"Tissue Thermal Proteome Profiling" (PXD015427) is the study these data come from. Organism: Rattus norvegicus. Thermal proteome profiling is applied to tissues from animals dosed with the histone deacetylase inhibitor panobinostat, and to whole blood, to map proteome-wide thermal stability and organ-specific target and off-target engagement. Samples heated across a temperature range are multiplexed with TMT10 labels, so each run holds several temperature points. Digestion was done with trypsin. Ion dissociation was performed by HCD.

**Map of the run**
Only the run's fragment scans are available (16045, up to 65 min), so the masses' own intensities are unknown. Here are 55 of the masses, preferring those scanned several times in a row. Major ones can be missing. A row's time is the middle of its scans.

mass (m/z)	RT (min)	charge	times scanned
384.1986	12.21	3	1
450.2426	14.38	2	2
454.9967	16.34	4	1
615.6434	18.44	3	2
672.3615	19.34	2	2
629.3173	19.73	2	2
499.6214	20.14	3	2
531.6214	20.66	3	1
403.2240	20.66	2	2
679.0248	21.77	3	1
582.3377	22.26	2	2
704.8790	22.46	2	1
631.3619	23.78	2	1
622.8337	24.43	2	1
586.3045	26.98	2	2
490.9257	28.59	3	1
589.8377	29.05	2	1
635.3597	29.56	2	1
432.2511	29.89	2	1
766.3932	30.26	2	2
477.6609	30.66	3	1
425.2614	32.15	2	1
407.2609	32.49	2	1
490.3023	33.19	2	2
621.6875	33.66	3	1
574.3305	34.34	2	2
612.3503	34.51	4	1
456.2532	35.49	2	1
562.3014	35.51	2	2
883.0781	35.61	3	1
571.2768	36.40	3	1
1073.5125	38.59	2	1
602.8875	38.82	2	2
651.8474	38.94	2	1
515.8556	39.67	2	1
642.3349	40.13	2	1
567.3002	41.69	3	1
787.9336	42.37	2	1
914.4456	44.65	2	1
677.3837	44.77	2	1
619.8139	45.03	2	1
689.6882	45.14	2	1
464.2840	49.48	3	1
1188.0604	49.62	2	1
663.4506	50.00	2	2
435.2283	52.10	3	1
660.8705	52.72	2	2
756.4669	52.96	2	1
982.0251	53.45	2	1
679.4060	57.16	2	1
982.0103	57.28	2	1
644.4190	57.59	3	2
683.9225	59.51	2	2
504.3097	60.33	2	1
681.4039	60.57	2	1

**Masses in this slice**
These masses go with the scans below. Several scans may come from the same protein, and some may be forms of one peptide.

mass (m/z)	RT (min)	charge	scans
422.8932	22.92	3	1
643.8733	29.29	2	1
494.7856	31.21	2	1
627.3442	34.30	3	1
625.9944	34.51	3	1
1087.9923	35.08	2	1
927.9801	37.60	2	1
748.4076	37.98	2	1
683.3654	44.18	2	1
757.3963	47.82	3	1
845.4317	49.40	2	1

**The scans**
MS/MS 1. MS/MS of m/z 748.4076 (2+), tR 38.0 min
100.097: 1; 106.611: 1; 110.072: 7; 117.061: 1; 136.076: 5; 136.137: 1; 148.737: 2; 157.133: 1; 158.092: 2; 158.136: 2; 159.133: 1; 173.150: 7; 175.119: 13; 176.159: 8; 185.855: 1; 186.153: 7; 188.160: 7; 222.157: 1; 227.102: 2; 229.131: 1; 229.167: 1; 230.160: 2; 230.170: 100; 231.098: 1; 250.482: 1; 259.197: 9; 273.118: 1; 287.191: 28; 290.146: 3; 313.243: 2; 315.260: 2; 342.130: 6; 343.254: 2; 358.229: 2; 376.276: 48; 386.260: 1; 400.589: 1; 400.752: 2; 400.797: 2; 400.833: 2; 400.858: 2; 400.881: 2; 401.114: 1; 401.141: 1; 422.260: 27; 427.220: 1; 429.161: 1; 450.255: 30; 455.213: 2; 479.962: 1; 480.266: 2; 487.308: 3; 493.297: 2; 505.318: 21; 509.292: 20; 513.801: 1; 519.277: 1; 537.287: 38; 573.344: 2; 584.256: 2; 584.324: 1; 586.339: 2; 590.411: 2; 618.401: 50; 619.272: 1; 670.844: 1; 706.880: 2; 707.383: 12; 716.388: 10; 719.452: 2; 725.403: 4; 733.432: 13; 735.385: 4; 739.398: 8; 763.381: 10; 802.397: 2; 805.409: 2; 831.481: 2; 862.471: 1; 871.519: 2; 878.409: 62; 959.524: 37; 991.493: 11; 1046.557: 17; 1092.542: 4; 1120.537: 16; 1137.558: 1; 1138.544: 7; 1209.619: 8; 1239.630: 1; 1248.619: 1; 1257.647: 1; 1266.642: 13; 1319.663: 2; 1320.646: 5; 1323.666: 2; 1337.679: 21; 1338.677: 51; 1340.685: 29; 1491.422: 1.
Candidate peptides:
1. (tmt)-GYSPEDLEK(tmt) 99%
Peak identities: 230.170 is whole tag | 878.409 is b6 | 618.401 is y3 | 376.276 is y1 | 537.287 is b3 | 959.524 is y6 | 450.255 is b2 | 287.191 is b1 | 422.260 is a2 | 505.318 is y2 | 509.292 is a3 | 1046.557 is y7 | 1120.537 is b8 | 733.432 is y4 | 991.493 is b7 | 763.381 is b5 | 259.197 is a1 | 1209.619 is y8 | 739.398 is prec-H2O++ | 342.130 is PED internal | 136.076 is immonium Y | 1092.542 is a8 | 735.385 is a5 | 487.308 is y2-H2O | 480.266 is y6++ | 584.256 is PEDLE internal | 455.213 is PEDL internal | 227.102 is PE internal | 429.161 is SPED internal | 862.471 is y5 | 519.277 is b3-H2O

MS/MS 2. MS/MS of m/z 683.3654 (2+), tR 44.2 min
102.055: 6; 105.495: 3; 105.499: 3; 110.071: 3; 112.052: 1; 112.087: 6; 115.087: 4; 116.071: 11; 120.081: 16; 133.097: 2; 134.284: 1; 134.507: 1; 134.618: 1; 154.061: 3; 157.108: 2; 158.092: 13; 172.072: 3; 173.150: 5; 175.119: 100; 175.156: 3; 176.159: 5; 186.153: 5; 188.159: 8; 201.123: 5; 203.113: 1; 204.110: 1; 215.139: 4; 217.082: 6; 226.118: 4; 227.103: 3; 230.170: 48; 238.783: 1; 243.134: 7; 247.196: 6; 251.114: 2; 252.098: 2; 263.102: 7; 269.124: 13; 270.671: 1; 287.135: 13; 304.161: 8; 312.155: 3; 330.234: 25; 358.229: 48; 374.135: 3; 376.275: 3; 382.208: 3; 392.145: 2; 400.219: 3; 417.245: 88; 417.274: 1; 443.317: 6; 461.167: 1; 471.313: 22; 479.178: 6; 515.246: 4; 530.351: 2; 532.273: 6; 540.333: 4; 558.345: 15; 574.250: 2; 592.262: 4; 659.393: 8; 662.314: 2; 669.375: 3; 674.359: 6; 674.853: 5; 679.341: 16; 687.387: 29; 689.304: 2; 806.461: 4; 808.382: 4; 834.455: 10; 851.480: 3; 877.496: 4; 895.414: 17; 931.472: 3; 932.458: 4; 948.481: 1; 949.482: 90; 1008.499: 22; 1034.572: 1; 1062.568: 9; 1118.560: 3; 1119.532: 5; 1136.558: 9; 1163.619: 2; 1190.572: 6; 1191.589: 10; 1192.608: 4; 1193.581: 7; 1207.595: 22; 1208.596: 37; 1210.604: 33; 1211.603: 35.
Candidate peptides:
1. (tmt)-QLSEFDIER 99%
Peak identities: 175.119 is y1 | 949.482 is b6 | 417.245 is y3 | 230.170 is whole tag | 358.229 is b1 | 687.387 is b4 | 330.234 is a1 | 1008.499 is y8 | 471.313 is b2 | 895.414 is y7 | 120.081 is immonium F | 679.341 is y5 | 558.345 is b3 | 287.135 is y2-NH3 | 158.092 is y1-NH3 | 834.455 is b5 | 1062.568 is b7 | 659.393 is a4 | 304.161 is y2 | 263.102 is FD internal | 243.134 is IE internal | 217.082 is SE internal | 479.178 is SEFD internal | 102.055 is immonium E | 674.359 is prec-H2O++ | 443.317 is a2 | 112.087 is immonium R-NH3 | 532.273 is y4 | 674.853 is prec-NH3++ | 201.123 is LS internal | 215.139 is IE-CO internal | 808.382 is y6 | 515.246 is y4-NH3 | 806.461 is a5 | 932.458 is b6-NH3 | 540.333 is b3-H2O | 400.219 is y3-NH3 | 669.375 is b4-H2O | 374.135 is EFD-H2O internal | 931.472 is b6-H2O | 157.108 is y1-H2O | 392.145 is EFD internal | 662.314 is y5-NH3 | 530.351 is a3 | 1034.572 is a7

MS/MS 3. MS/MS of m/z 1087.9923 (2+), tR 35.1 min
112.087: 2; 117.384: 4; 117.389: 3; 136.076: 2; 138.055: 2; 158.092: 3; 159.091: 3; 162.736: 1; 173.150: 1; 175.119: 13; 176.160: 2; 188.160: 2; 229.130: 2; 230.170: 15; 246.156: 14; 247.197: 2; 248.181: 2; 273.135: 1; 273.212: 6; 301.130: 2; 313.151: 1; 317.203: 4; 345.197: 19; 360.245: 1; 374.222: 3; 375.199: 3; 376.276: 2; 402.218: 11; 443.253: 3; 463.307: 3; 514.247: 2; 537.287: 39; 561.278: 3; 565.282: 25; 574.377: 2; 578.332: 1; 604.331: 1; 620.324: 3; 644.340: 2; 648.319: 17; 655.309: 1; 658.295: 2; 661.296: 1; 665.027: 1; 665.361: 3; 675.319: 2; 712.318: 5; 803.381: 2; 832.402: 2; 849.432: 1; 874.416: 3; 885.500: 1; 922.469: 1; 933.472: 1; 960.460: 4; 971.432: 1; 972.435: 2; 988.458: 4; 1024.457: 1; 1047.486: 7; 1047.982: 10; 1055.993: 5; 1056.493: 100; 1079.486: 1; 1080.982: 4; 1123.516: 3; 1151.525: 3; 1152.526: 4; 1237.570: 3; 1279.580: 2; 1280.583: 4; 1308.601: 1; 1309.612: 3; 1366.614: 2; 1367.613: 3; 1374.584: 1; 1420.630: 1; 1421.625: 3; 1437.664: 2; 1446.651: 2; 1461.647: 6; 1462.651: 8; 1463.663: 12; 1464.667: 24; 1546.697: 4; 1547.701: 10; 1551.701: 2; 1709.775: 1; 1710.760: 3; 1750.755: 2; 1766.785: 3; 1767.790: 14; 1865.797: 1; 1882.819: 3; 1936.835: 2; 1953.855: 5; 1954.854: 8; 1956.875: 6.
Candidate peptides:
1. (tmt)-DGYM(ox)PSQYNAQNWEAR 99%
Peak identities: 537.287 is a3 | 565.282 is b3 | 345.197 is b1 | 648.319 is b4-CH4SO | 230.170 is whole tag | 246.156 is y2 | 175.119 is y1 | 1463.663 is y12 | 402.218 is b2 | 712.318 is b4 | 1055.993 is prec-CH4SO++ | 317.203 is a1 | 960.460 is b7-CH4SO | 988.458 is y8 | 1546.697 is y13-CH4SO | 158.092 is y1-NH3 | 375.199 is y3 | 874.416 is y7 | 159.091 is immonium W | 1766.785 is y15-CH4SO | 374.222 is a2 | 1237.570 is b9-CH4SO | 1151.525 is y9 | 561.278 is y4 | 675.319 is y5 | 229.130 is y2-NH3 | 1446.651 is y12-NH3 | 832.402 is b6-CH4SO | 136.076 is immonium Y | 803.381 is y6 | 658.295 is y5-NH3 | 112.087 is immonium R-NH3 | 972.435 is y8-NH3 M+1 | 1366.614 is y11 | 1279.580 is y10 | 1308.601 is b10-CH4SO | 1079.486 is prec-NH3++ | 661.296 is PSQYNA internal | 313.151 is PSQ internal | 971.432 is y8-NH3 | 1709.775 is y14-CH4SO | 1024.457 is b7

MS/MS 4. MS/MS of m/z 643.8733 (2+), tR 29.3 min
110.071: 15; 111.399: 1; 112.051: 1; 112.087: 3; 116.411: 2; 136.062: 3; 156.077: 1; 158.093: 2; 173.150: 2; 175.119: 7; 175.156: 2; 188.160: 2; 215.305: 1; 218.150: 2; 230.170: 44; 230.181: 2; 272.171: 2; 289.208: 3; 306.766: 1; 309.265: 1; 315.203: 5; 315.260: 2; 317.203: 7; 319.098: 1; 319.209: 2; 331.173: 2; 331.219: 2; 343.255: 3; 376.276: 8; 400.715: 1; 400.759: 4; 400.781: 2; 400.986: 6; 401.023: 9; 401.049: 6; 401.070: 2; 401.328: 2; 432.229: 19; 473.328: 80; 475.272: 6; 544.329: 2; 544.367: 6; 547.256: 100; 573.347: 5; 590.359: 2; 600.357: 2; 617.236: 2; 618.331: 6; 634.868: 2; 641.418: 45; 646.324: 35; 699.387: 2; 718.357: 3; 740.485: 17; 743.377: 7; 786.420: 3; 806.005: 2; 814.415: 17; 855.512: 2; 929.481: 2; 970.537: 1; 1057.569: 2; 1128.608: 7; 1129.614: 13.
Candidate peptides:
1. (tmt)-SDDVPAPK(tmt) 99%
Peak identities: 547.256 is b3 | 473.328 is y2 | 641.418 is y4 | 230.170 is whole tag | 646.324 is b4 | 432.229 is b2 | 814.415 is b6 | 740.485 is y5 | 376.276 is y1 | 317.203 is b1 | 743.377 is b5 | 544.367 is y3 | 618.331 is a4 | 786.420 is a6 | 289.208 is a1 | 634.868 is prec-H2O++ | 855.512 is y6 | 970.537 is y7

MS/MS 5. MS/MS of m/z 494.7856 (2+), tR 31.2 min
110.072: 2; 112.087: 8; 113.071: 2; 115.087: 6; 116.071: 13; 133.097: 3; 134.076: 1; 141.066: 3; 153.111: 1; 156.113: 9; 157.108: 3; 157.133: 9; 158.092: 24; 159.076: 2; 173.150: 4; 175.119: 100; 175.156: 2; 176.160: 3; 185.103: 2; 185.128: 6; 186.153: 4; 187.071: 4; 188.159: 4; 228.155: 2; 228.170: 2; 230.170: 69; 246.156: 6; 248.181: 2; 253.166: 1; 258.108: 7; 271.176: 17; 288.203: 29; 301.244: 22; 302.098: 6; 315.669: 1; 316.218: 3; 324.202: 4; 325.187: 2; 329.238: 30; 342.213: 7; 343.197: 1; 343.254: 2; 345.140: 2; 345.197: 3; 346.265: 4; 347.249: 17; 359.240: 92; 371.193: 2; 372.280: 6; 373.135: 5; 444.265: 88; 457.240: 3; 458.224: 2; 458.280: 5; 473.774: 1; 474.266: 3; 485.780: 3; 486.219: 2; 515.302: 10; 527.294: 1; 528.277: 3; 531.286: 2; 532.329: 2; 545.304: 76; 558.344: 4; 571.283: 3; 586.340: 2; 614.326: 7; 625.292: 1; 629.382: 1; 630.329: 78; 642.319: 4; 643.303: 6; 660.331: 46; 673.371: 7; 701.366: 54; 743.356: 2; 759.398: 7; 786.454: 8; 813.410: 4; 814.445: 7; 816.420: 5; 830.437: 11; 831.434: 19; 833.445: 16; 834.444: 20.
Candidate peptides:
1. (tmt)-VN(deam)ADALR 99%
Peak identities: 175.119 is y1 | 359.240 is y3 | 444.265 is b2 | 630.329 is b4 | 545.304 is y5 | 230.170 is whole tag | 701.366 is b5 | 660.331 is y6 | 329.238 is b1 | 288.203 is y2 | 158.092 is y1-NH3 | 301.244 is a1 | 271.176 is y2-NH3 | 515.302 is b3 | 157.133 is AL-CO internal | 786.454 is a6 | 112.087 is immonium R-NH3 | 258.108 is ADA internal | 814.445 is b6 | 673.371 is a5 | 342.213 is y3-NH3 | 643.303 is y6-NH3 | 302.098 is N(deam)AD internal | 185.128 is AL internal | 373.135 is N(deam)ADA internal | 187.071 is N(deam)A internal | 642.319 is y6-H2O | 157.108 is y1-H2O | 474.266 is y4 | 457.240 is y4-NH3 | 528.277 is y5-NH3 | 485.780 is prec-H2O++ | 159.076 is N(deam)A-CO internal | 371.193 is ADAL internal | 527.294 is y5-H2O

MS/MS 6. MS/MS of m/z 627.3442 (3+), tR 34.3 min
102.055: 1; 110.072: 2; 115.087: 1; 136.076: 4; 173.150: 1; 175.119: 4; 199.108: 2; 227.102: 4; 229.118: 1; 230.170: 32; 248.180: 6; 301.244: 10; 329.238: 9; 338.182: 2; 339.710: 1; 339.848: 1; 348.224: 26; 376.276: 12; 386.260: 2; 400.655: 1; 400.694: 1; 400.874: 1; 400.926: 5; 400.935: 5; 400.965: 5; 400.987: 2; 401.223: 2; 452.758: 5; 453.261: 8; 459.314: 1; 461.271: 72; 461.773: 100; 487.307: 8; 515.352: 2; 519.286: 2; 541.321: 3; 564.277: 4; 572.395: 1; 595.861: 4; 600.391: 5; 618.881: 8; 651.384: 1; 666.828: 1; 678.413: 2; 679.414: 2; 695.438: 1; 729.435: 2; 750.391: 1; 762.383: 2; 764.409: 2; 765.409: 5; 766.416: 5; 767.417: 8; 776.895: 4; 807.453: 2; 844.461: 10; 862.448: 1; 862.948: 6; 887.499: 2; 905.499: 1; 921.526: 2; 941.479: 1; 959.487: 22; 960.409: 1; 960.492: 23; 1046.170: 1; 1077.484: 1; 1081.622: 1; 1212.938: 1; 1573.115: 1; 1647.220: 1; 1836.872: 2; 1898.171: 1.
Candidate peptides:
1. (tmt)-VGTIEDDPEYRK(tmt) 99%
Peak identities: 461.271 is y5++ | 230.170 is whole tag | 348.224 is y3++ | 960.492 is b7 M+1 | 959.487 is b7 | 376.276 is y1 | 301.244 is a1 | 844.461 is b6 | 329.238 is b1 | 487.307 is b3 | 452.758 is y5-NH3++ | 600.391 is b4 | 227.102 is PE internal | 136.076 is immonium Y | 386.260 is b2 | 678.413 is y3-NH3 | 199.108 is PE-CO internal | 807.453 is y4-NH3 | 921.526 is y5 | 515.352 is y2-NH3 | 729.435 is b5 | 695.438 is y3 | 572.395 is a4 | 941.479 is b7-H2O | 339.710 is y3-NH3++ | 102.055 is immonium E | 459.314 is a3

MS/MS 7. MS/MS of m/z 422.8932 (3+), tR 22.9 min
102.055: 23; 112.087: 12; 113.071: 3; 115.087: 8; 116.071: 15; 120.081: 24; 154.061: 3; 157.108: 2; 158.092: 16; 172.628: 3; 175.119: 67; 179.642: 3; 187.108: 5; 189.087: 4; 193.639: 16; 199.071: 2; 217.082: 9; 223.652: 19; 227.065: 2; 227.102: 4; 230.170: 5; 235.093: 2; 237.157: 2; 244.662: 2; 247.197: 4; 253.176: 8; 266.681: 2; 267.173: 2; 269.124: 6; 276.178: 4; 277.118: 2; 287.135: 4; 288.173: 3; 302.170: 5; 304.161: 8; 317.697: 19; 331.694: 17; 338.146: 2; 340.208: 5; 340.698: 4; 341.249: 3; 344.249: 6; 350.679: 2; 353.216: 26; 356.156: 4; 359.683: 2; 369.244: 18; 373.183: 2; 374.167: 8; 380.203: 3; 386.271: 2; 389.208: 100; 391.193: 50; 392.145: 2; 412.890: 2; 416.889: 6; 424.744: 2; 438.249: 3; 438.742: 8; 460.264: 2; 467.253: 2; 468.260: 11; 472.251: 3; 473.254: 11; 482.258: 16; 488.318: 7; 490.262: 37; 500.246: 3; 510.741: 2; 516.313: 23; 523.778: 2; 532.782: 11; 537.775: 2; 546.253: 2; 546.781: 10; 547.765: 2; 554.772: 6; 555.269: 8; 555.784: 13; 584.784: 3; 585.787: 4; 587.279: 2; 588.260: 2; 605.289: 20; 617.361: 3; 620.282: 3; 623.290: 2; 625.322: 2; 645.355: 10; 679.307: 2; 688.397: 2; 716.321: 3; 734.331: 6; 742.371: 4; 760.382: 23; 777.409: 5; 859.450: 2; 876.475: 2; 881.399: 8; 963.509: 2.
Candidate peptides:
1. (tmt)-RFEDVSER 99%
Peak identities: 389.208 is b4++ | 175.119 is y1 | 391.193 is y3 | 490.262 is y4 | 120.081 is immonium F | 516.313 is b2-NH3 | 102.055 is immonium E | 760.382 is b4-NH3 | 605.289 is y5 | 331.694 is b3++ | 482.258 is b6++ | 193.639 is b1++ | 158.092 is y1-NH3 | 112.087 is immonium R-NH3 | 473.254 is b6-H2O++ | 546.781 is b7++ | 645.355 is b3-NH3 | 217.082 is SE internal | 438.742 is b5++ | 374.167 is y3-NH3 | 881.399 is y7 | 304.161 is y2 | 416.889 is prec-H2O+++ | 734.331 is y6 | 187.108 is VS internal | 777.409 is b4 | 230.170 is whole tag | 189.087 is SE-CO internal | 287.135 is y2-NH3 | 472.251 is y4-H2O | 716.321 is y6-H2O | 380.203 is b4-H2O++ | 537.775 is b7-H2O++ | 199.071 is SE-H2O internal | 392.145 is FED internal | 386.271 is b1 | 588.260 is y5-NH3 | 963.509 is b6 | 373.183 is y3-H2O | 277.118 is FE internal | 267.173 is b2++ | 859.450 is b5-NH3 | 157.108 is y1-H2O | 587.279 is y5-H2O | 876.475 is b5

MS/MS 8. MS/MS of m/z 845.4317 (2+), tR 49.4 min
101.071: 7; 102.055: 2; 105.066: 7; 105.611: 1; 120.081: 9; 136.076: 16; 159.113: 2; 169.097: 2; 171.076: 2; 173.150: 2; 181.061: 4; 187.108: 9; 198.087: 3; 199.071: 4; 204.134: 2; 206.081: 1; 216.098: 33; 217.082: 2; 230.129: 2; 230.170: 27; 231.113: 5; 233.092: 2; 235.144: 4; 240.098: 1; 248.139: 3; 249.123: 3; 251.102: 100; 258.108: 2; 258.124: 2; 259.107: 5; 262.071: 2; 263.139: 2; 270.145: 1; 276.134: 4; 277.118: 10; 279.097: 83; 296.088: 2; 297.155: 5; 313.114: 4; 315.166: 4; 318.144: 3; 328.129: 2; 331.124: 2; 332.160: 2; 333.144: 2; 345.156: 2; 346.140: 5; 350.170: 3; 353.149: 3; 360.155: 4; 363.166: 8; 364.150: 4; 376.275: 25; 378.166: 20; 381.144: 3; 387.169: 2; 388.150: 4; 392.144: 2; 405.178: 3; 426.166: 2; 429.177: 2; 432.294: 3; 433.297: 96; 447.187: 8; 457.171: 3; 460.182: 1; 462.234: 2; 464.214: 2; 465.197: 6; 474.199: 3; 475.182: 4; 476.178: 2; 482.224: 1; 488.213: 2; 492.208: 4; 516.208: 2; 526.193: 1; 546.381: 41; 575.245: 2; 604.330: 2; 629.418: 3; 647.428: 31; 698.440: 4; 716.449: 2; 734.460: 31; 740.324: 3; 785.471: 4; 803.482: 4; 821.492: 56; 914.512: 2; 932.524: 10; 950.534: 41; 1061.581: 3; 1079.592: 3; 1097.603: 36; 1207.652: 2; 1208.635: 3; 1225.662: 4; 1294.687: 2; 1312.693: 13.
Candidate peptides:
1. DYVSQFESSTLGK(tmt) 99%
Peak identities: 251.102 is a2 | 433.297 is y2 | 279.097 is b2 | 821.492 is y6 | 950.534 is y7 | 546.381 is y3 | 1097.603 is y8 | 216.098 is SQ internal | 734.460 is y5 | 647.428 is y4 | 230.170 is whole tag | 376.275 is y1 | 378.166 is b3 | 136.076 is immonium Y | 1312.693 is y10 | 277.118 is FE internal | 932.524 is y7-H2O | 120.081 is immonium F | 187.108 is VS internal | 363.166 is SQF internal | 447.187 is b4-H2O | 101.071 is immonium Q | 465.197 is b4 | 297.155 is VSQ-H2O internal | 346.140 is FES-H2O internal | 259.107 is FE-H2O internal | 364.150 is FES internal | 315.166 is VSQ internal | 803.482 is y6-H2O | 360.155 is b3-H2O | 492.208 is SQFE internal | 235.144 is YV-CO internal | 1225.662 is y9 | 276.134 is QF internal | 199.071 is ES-H2O internal | 198.087 is SQ-H2O internal | 249.123 is FE-CO internal | 1208.635 is y9-NH3 | 350.170 is a3 | 1079.592 is y8-H2O | 248.139 is QF-CO internal | 740.324 is b6 | 405.178 is QFE internal | 629.418 is y4-H2O | 716.449 is y5-H2O | 263.139 is YV internal | 345.156 is SQF-H2O internal | 575.245 is b5-H2O | 387.169 is QFE-H2O internal | 169.097 is VS-H2O internal | 159.113 is VS-CO internal | 102.055 is immonium E | 604.330 is y9-H2O++ | 1294.687 is y10-H2O | 1207.652 is y9-H2O | 217.082 is ES internal | 462.234 is VSQF internal

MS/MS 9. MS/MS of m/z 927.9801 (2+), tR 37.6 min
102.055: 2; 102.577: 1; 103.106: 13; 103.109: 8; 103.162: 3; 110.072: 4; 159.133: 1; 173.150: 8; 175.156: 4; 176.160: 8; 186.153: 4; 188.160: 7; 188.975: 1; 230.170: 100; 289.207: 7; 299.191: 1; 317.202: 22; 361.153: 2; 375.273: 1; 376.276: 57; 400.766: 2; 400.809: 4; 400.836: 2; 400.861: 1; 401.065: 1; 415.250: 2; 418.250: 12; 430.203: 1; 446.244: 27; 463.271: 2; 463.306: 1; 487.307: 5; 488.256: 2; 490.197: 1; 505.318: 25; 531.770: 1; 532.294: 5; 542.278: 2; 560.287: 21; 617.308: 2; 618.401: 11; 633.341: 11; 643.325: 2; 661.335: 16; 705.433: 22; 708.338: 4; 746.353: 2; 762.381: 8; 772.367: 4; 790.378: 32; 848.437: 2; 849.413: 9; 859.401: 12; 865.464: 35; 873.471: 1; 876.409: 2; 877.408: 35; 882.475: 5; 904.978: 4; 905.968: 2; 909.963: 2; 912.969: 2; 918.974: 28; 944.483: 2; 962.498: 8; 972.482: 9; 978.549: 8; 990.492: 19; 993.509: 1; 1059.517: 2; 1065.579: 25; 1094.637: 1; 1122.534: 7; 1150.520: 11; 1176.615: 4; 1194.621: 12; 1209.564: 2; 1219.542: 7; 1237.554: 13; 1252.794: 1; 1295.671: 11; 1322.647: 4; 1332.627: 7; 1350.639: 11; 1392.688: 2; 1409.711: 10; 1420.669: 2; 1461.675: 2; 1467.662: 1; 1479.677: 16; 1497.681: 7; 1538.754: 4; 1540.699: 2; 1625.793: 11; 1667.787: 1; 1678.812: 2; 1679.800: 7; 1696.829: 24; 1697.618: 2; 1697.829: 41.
Candidate peptides:
1. (tmt)-SENTESIC(cam)SLEK(tmt) 99%
Peak identities: 230.170 is whole tag | 376.276 is y1 | 865.464 is y5 | 877.408 is b6 | 790.378 is b5 | 918.974 is prec-H2O++ | 446.244 is b2 | 505.318 is y2 | 1065.579 is y7 | 317.202 is b1 | 705.433 is y4 | 560.287 is b3 | 990.492 is b7 | 661.335 is b4 | 1479.677 is b11 | 1237.554 is b9 | 859.401 is b6-H2O | 418.250 is a2 | 1194.621 is y8 | 1150.520 is b8 | 618.401 is y3 | 1295.671 is y9 | 1350.639 is b10 | 633.341 is a4 | 1409.711 is y10 | 972.482 is b7-H2O | 849.413 is a6 | 762.381 is a5 | 978.549 is y6 | 962.498 is a7 | 1219.542 is b9-H2O | 1122.534 is a8 | 1332.627 is b10-H2O | 289.207 is a1 | 532.294 is a3 | 487.307 is y2-H2O | 1538.754 is y11 | 1322.647 is a10 | 772.367 is b5-H2O | 1176.615 is y8-H2O | 361.153 is SIC(cam) internal | 1209.564 is a9 | 643.325 is b4-H2O | 1461.675 is b11-H2O | 848.437 is y5-NH3 | 1392.688 is y10-NH3 | 542.278 is b3-H2O | 102.055 is immonium E | 490.197 is ESIC(cam) internal

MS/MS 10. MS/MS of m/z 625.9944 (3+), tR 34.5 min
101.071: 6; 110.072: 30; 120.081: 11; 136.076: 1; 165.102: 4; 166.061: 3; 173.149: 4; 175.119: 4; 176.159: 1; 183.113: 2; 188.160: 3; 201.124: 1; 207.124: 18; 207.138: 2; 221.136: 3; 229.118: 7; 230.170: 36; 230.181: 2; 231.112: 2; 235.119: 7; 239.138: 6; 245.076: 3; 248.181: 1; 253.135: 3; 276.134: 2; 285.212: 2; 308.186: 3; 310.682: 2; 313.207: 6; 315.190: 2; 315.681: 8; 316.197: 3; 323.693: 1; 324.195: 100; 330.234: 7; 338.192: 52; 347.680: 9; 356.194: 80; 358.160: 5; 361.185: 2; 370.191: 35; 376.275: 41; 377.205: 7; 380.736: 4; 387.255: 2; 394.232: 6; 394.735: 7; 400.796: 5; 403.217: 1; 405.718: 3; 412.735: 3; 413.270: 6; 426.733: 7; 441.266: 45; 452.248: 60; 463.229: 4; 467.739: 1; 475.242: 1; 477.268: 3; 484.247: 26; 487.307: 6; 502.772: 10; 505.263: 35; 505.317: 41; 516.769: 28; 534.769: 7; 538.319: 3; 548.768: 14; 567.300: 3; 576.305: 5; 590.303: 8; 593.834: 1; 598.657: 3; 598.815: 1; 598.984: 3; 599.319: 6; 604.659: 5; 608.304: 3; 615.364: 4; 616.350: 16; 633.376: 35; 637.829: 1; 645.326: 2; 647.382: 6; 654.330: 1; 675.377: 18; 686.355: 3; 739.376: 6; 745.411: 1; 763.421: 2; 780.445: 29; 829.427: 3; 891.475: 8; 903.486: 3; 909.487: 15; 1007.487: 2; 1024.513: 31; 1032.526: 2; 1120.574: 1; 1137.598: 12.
Candidate peptides:
1. (tmt)-M(ox)QPHLDEFQEK(tmt) 99%
Peak identities: 441.266 is b2-CH4SO | 376.275 is y1 | 505.317 is y2 | 230.170 is whole tag | 370.191 is b4++ | 505.263 is b2 | 633.376 is y3 | 1024.513 is y6 | 110.072 is immonium H | 780.445 is y4 | 484.247 is b6++ | 675.377 is b4-CH4SO | 616.350 is y3-NH3 | 909.487 is y5 | 548.768 is b7++ | 1137.598 is y7 | 120.081 is immonium F | 891.475 is y5-H2O | 377.205 is b1 | 426.733 is b5++ | 739.376 is b4 | 487.307 is y2-H2O | 101.071 is immonium Q | 358.160 is LDE internal | 604.659 is prec-CH4SO+++ | 463.229 is PHLD internal | 615.364 is y3-H2O | 903.486 is b6-CH4SO | 686.355 is y9++ | 308.186 is y3-H2O++ | 538.319 is b3-CH4SO | 477.268 is a2 | 763.421 is y4-NH3 | 1032.526 is b7-CH4SO | 1007.487 is y6-NH3 | 361.185 is b4-H2O++ | 1120.574 is y7-NH3 | 637.829 is y8++ | 475.242 is b6-H2O++

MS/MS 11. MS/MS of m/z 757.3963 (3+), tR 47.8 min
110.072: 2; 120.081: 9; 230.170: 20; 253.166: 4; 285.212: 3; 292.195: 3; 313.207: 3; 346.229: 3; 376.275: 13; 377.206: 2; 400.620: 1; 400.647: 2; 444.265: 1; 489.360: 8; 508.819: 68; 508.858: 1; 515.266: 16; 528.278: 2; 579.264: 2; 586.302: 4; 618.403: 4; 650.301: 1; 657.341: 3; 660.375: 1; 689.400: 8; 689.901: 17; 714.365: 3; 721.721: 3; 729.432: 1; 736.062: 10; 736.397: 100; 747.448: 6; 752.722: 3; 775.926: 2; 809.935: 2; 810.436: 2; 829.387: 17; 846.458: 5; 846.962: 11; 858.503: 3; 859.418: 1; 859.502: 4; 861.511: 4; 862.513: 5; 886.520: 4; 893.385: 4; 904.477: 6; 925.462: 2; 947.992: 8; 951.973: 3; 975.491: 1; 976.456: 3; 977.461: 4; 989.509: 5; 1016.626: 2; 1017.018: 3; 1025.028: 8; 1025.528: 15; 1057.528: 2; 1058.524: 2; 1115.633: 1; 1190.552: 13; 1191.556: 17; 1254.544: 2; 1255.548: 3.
Candidate peptides:
1. (tmt)-M(ox)SDAAGDFVDIREEIK(tmt) 99%
Peak identities: 508.819 is y6++ | 230.170 is whole tag | 1191.556 is b10-CH4SO M+1 | 829.387 is b7-CH4SO | 515.266 is b3-CH4SO | 1190.552 is b10-CH4SO | 376.275 is y1 | 736.062 is prec-CH4SO+++ | 120.081 is immonium F | 689.400 is y9++ | 489.360 is y2 | 747.448 is y4 | 846.458 is y13++ | 586.302 is b4-CH4SO | 886.520 is y5-NH3 | 893.385 is b7 | 618.403 is y3 | 657.341 is b5-CH4SO | 976.456 is b8-CH4SO | 714.365 is b6-CH4SO | 1255.548 is b10 M+1 | 1016.626 is y6 | 1254.544 is b10 | 528.278 is IREE internal | 377.206 is b1 | 579.264 is b3 | 650.301 is b4 | 729.432 is y4-H2O

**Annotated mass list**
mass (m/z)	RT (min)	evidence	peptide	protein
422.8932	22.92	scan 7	(tmt)-RFEDVSER	Gss
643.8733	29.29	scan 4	(tmt)-SDDVPAPK(tmt)	Fn1
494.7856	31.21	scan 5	(tmt)-VN(deam)ADALR	Apoa1
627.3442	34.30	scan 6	(tmt)-VGTIEDDPEYRK(tmt)	Upf3b
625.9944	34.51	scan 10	(tmt)-M(ox)QPHLDEFQEK(tmt)	Apoa1
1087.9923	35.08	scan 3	(tmt)-DGYM(ox)PSQYNAQNWEAR	Gss
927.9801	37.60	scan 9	(tmt)-SENTESIC(cam)SLEK(tmt)	Upf3b
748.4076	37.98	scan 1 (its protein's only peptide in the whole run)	(tmt)-GYSPEDLEK(tmt)	Gemin6 (rests on one peptide)
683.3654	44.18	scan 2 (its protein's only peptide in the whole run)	(tmt)-QLSEFDIER	Cttnbp2nl (rests on one peptide)
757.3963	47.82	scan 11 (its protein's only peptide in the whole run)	(tmt)-M(ox)SDAAGDFVDIREEIK(tmt)	Uri1 (rests on one peptide)
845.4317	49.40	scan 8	DYVSQFESSTLGK(tmt)	Apoa1

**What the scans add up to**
- Scans 3 and 7: 2 peptides of Glutathione synthetase (Gss, P46413). These scans cover residues 238-245 and 268-283 of its 474 residues.
- Scans 5, 8 and 10: 3 peptides of Apolipoprotein A-I (Apoa1, P04639). These scans cover residues 51-63, 120-130 and 173-179 of its 259 residues.
- Scans 6 and 9: 2 peptides of UPF3B, regulator of nonsense mediated mRNA decay (Upf3b, A0A0U1RRP3). These scans cover residues 151-162 and 409-420 of its 485 residues.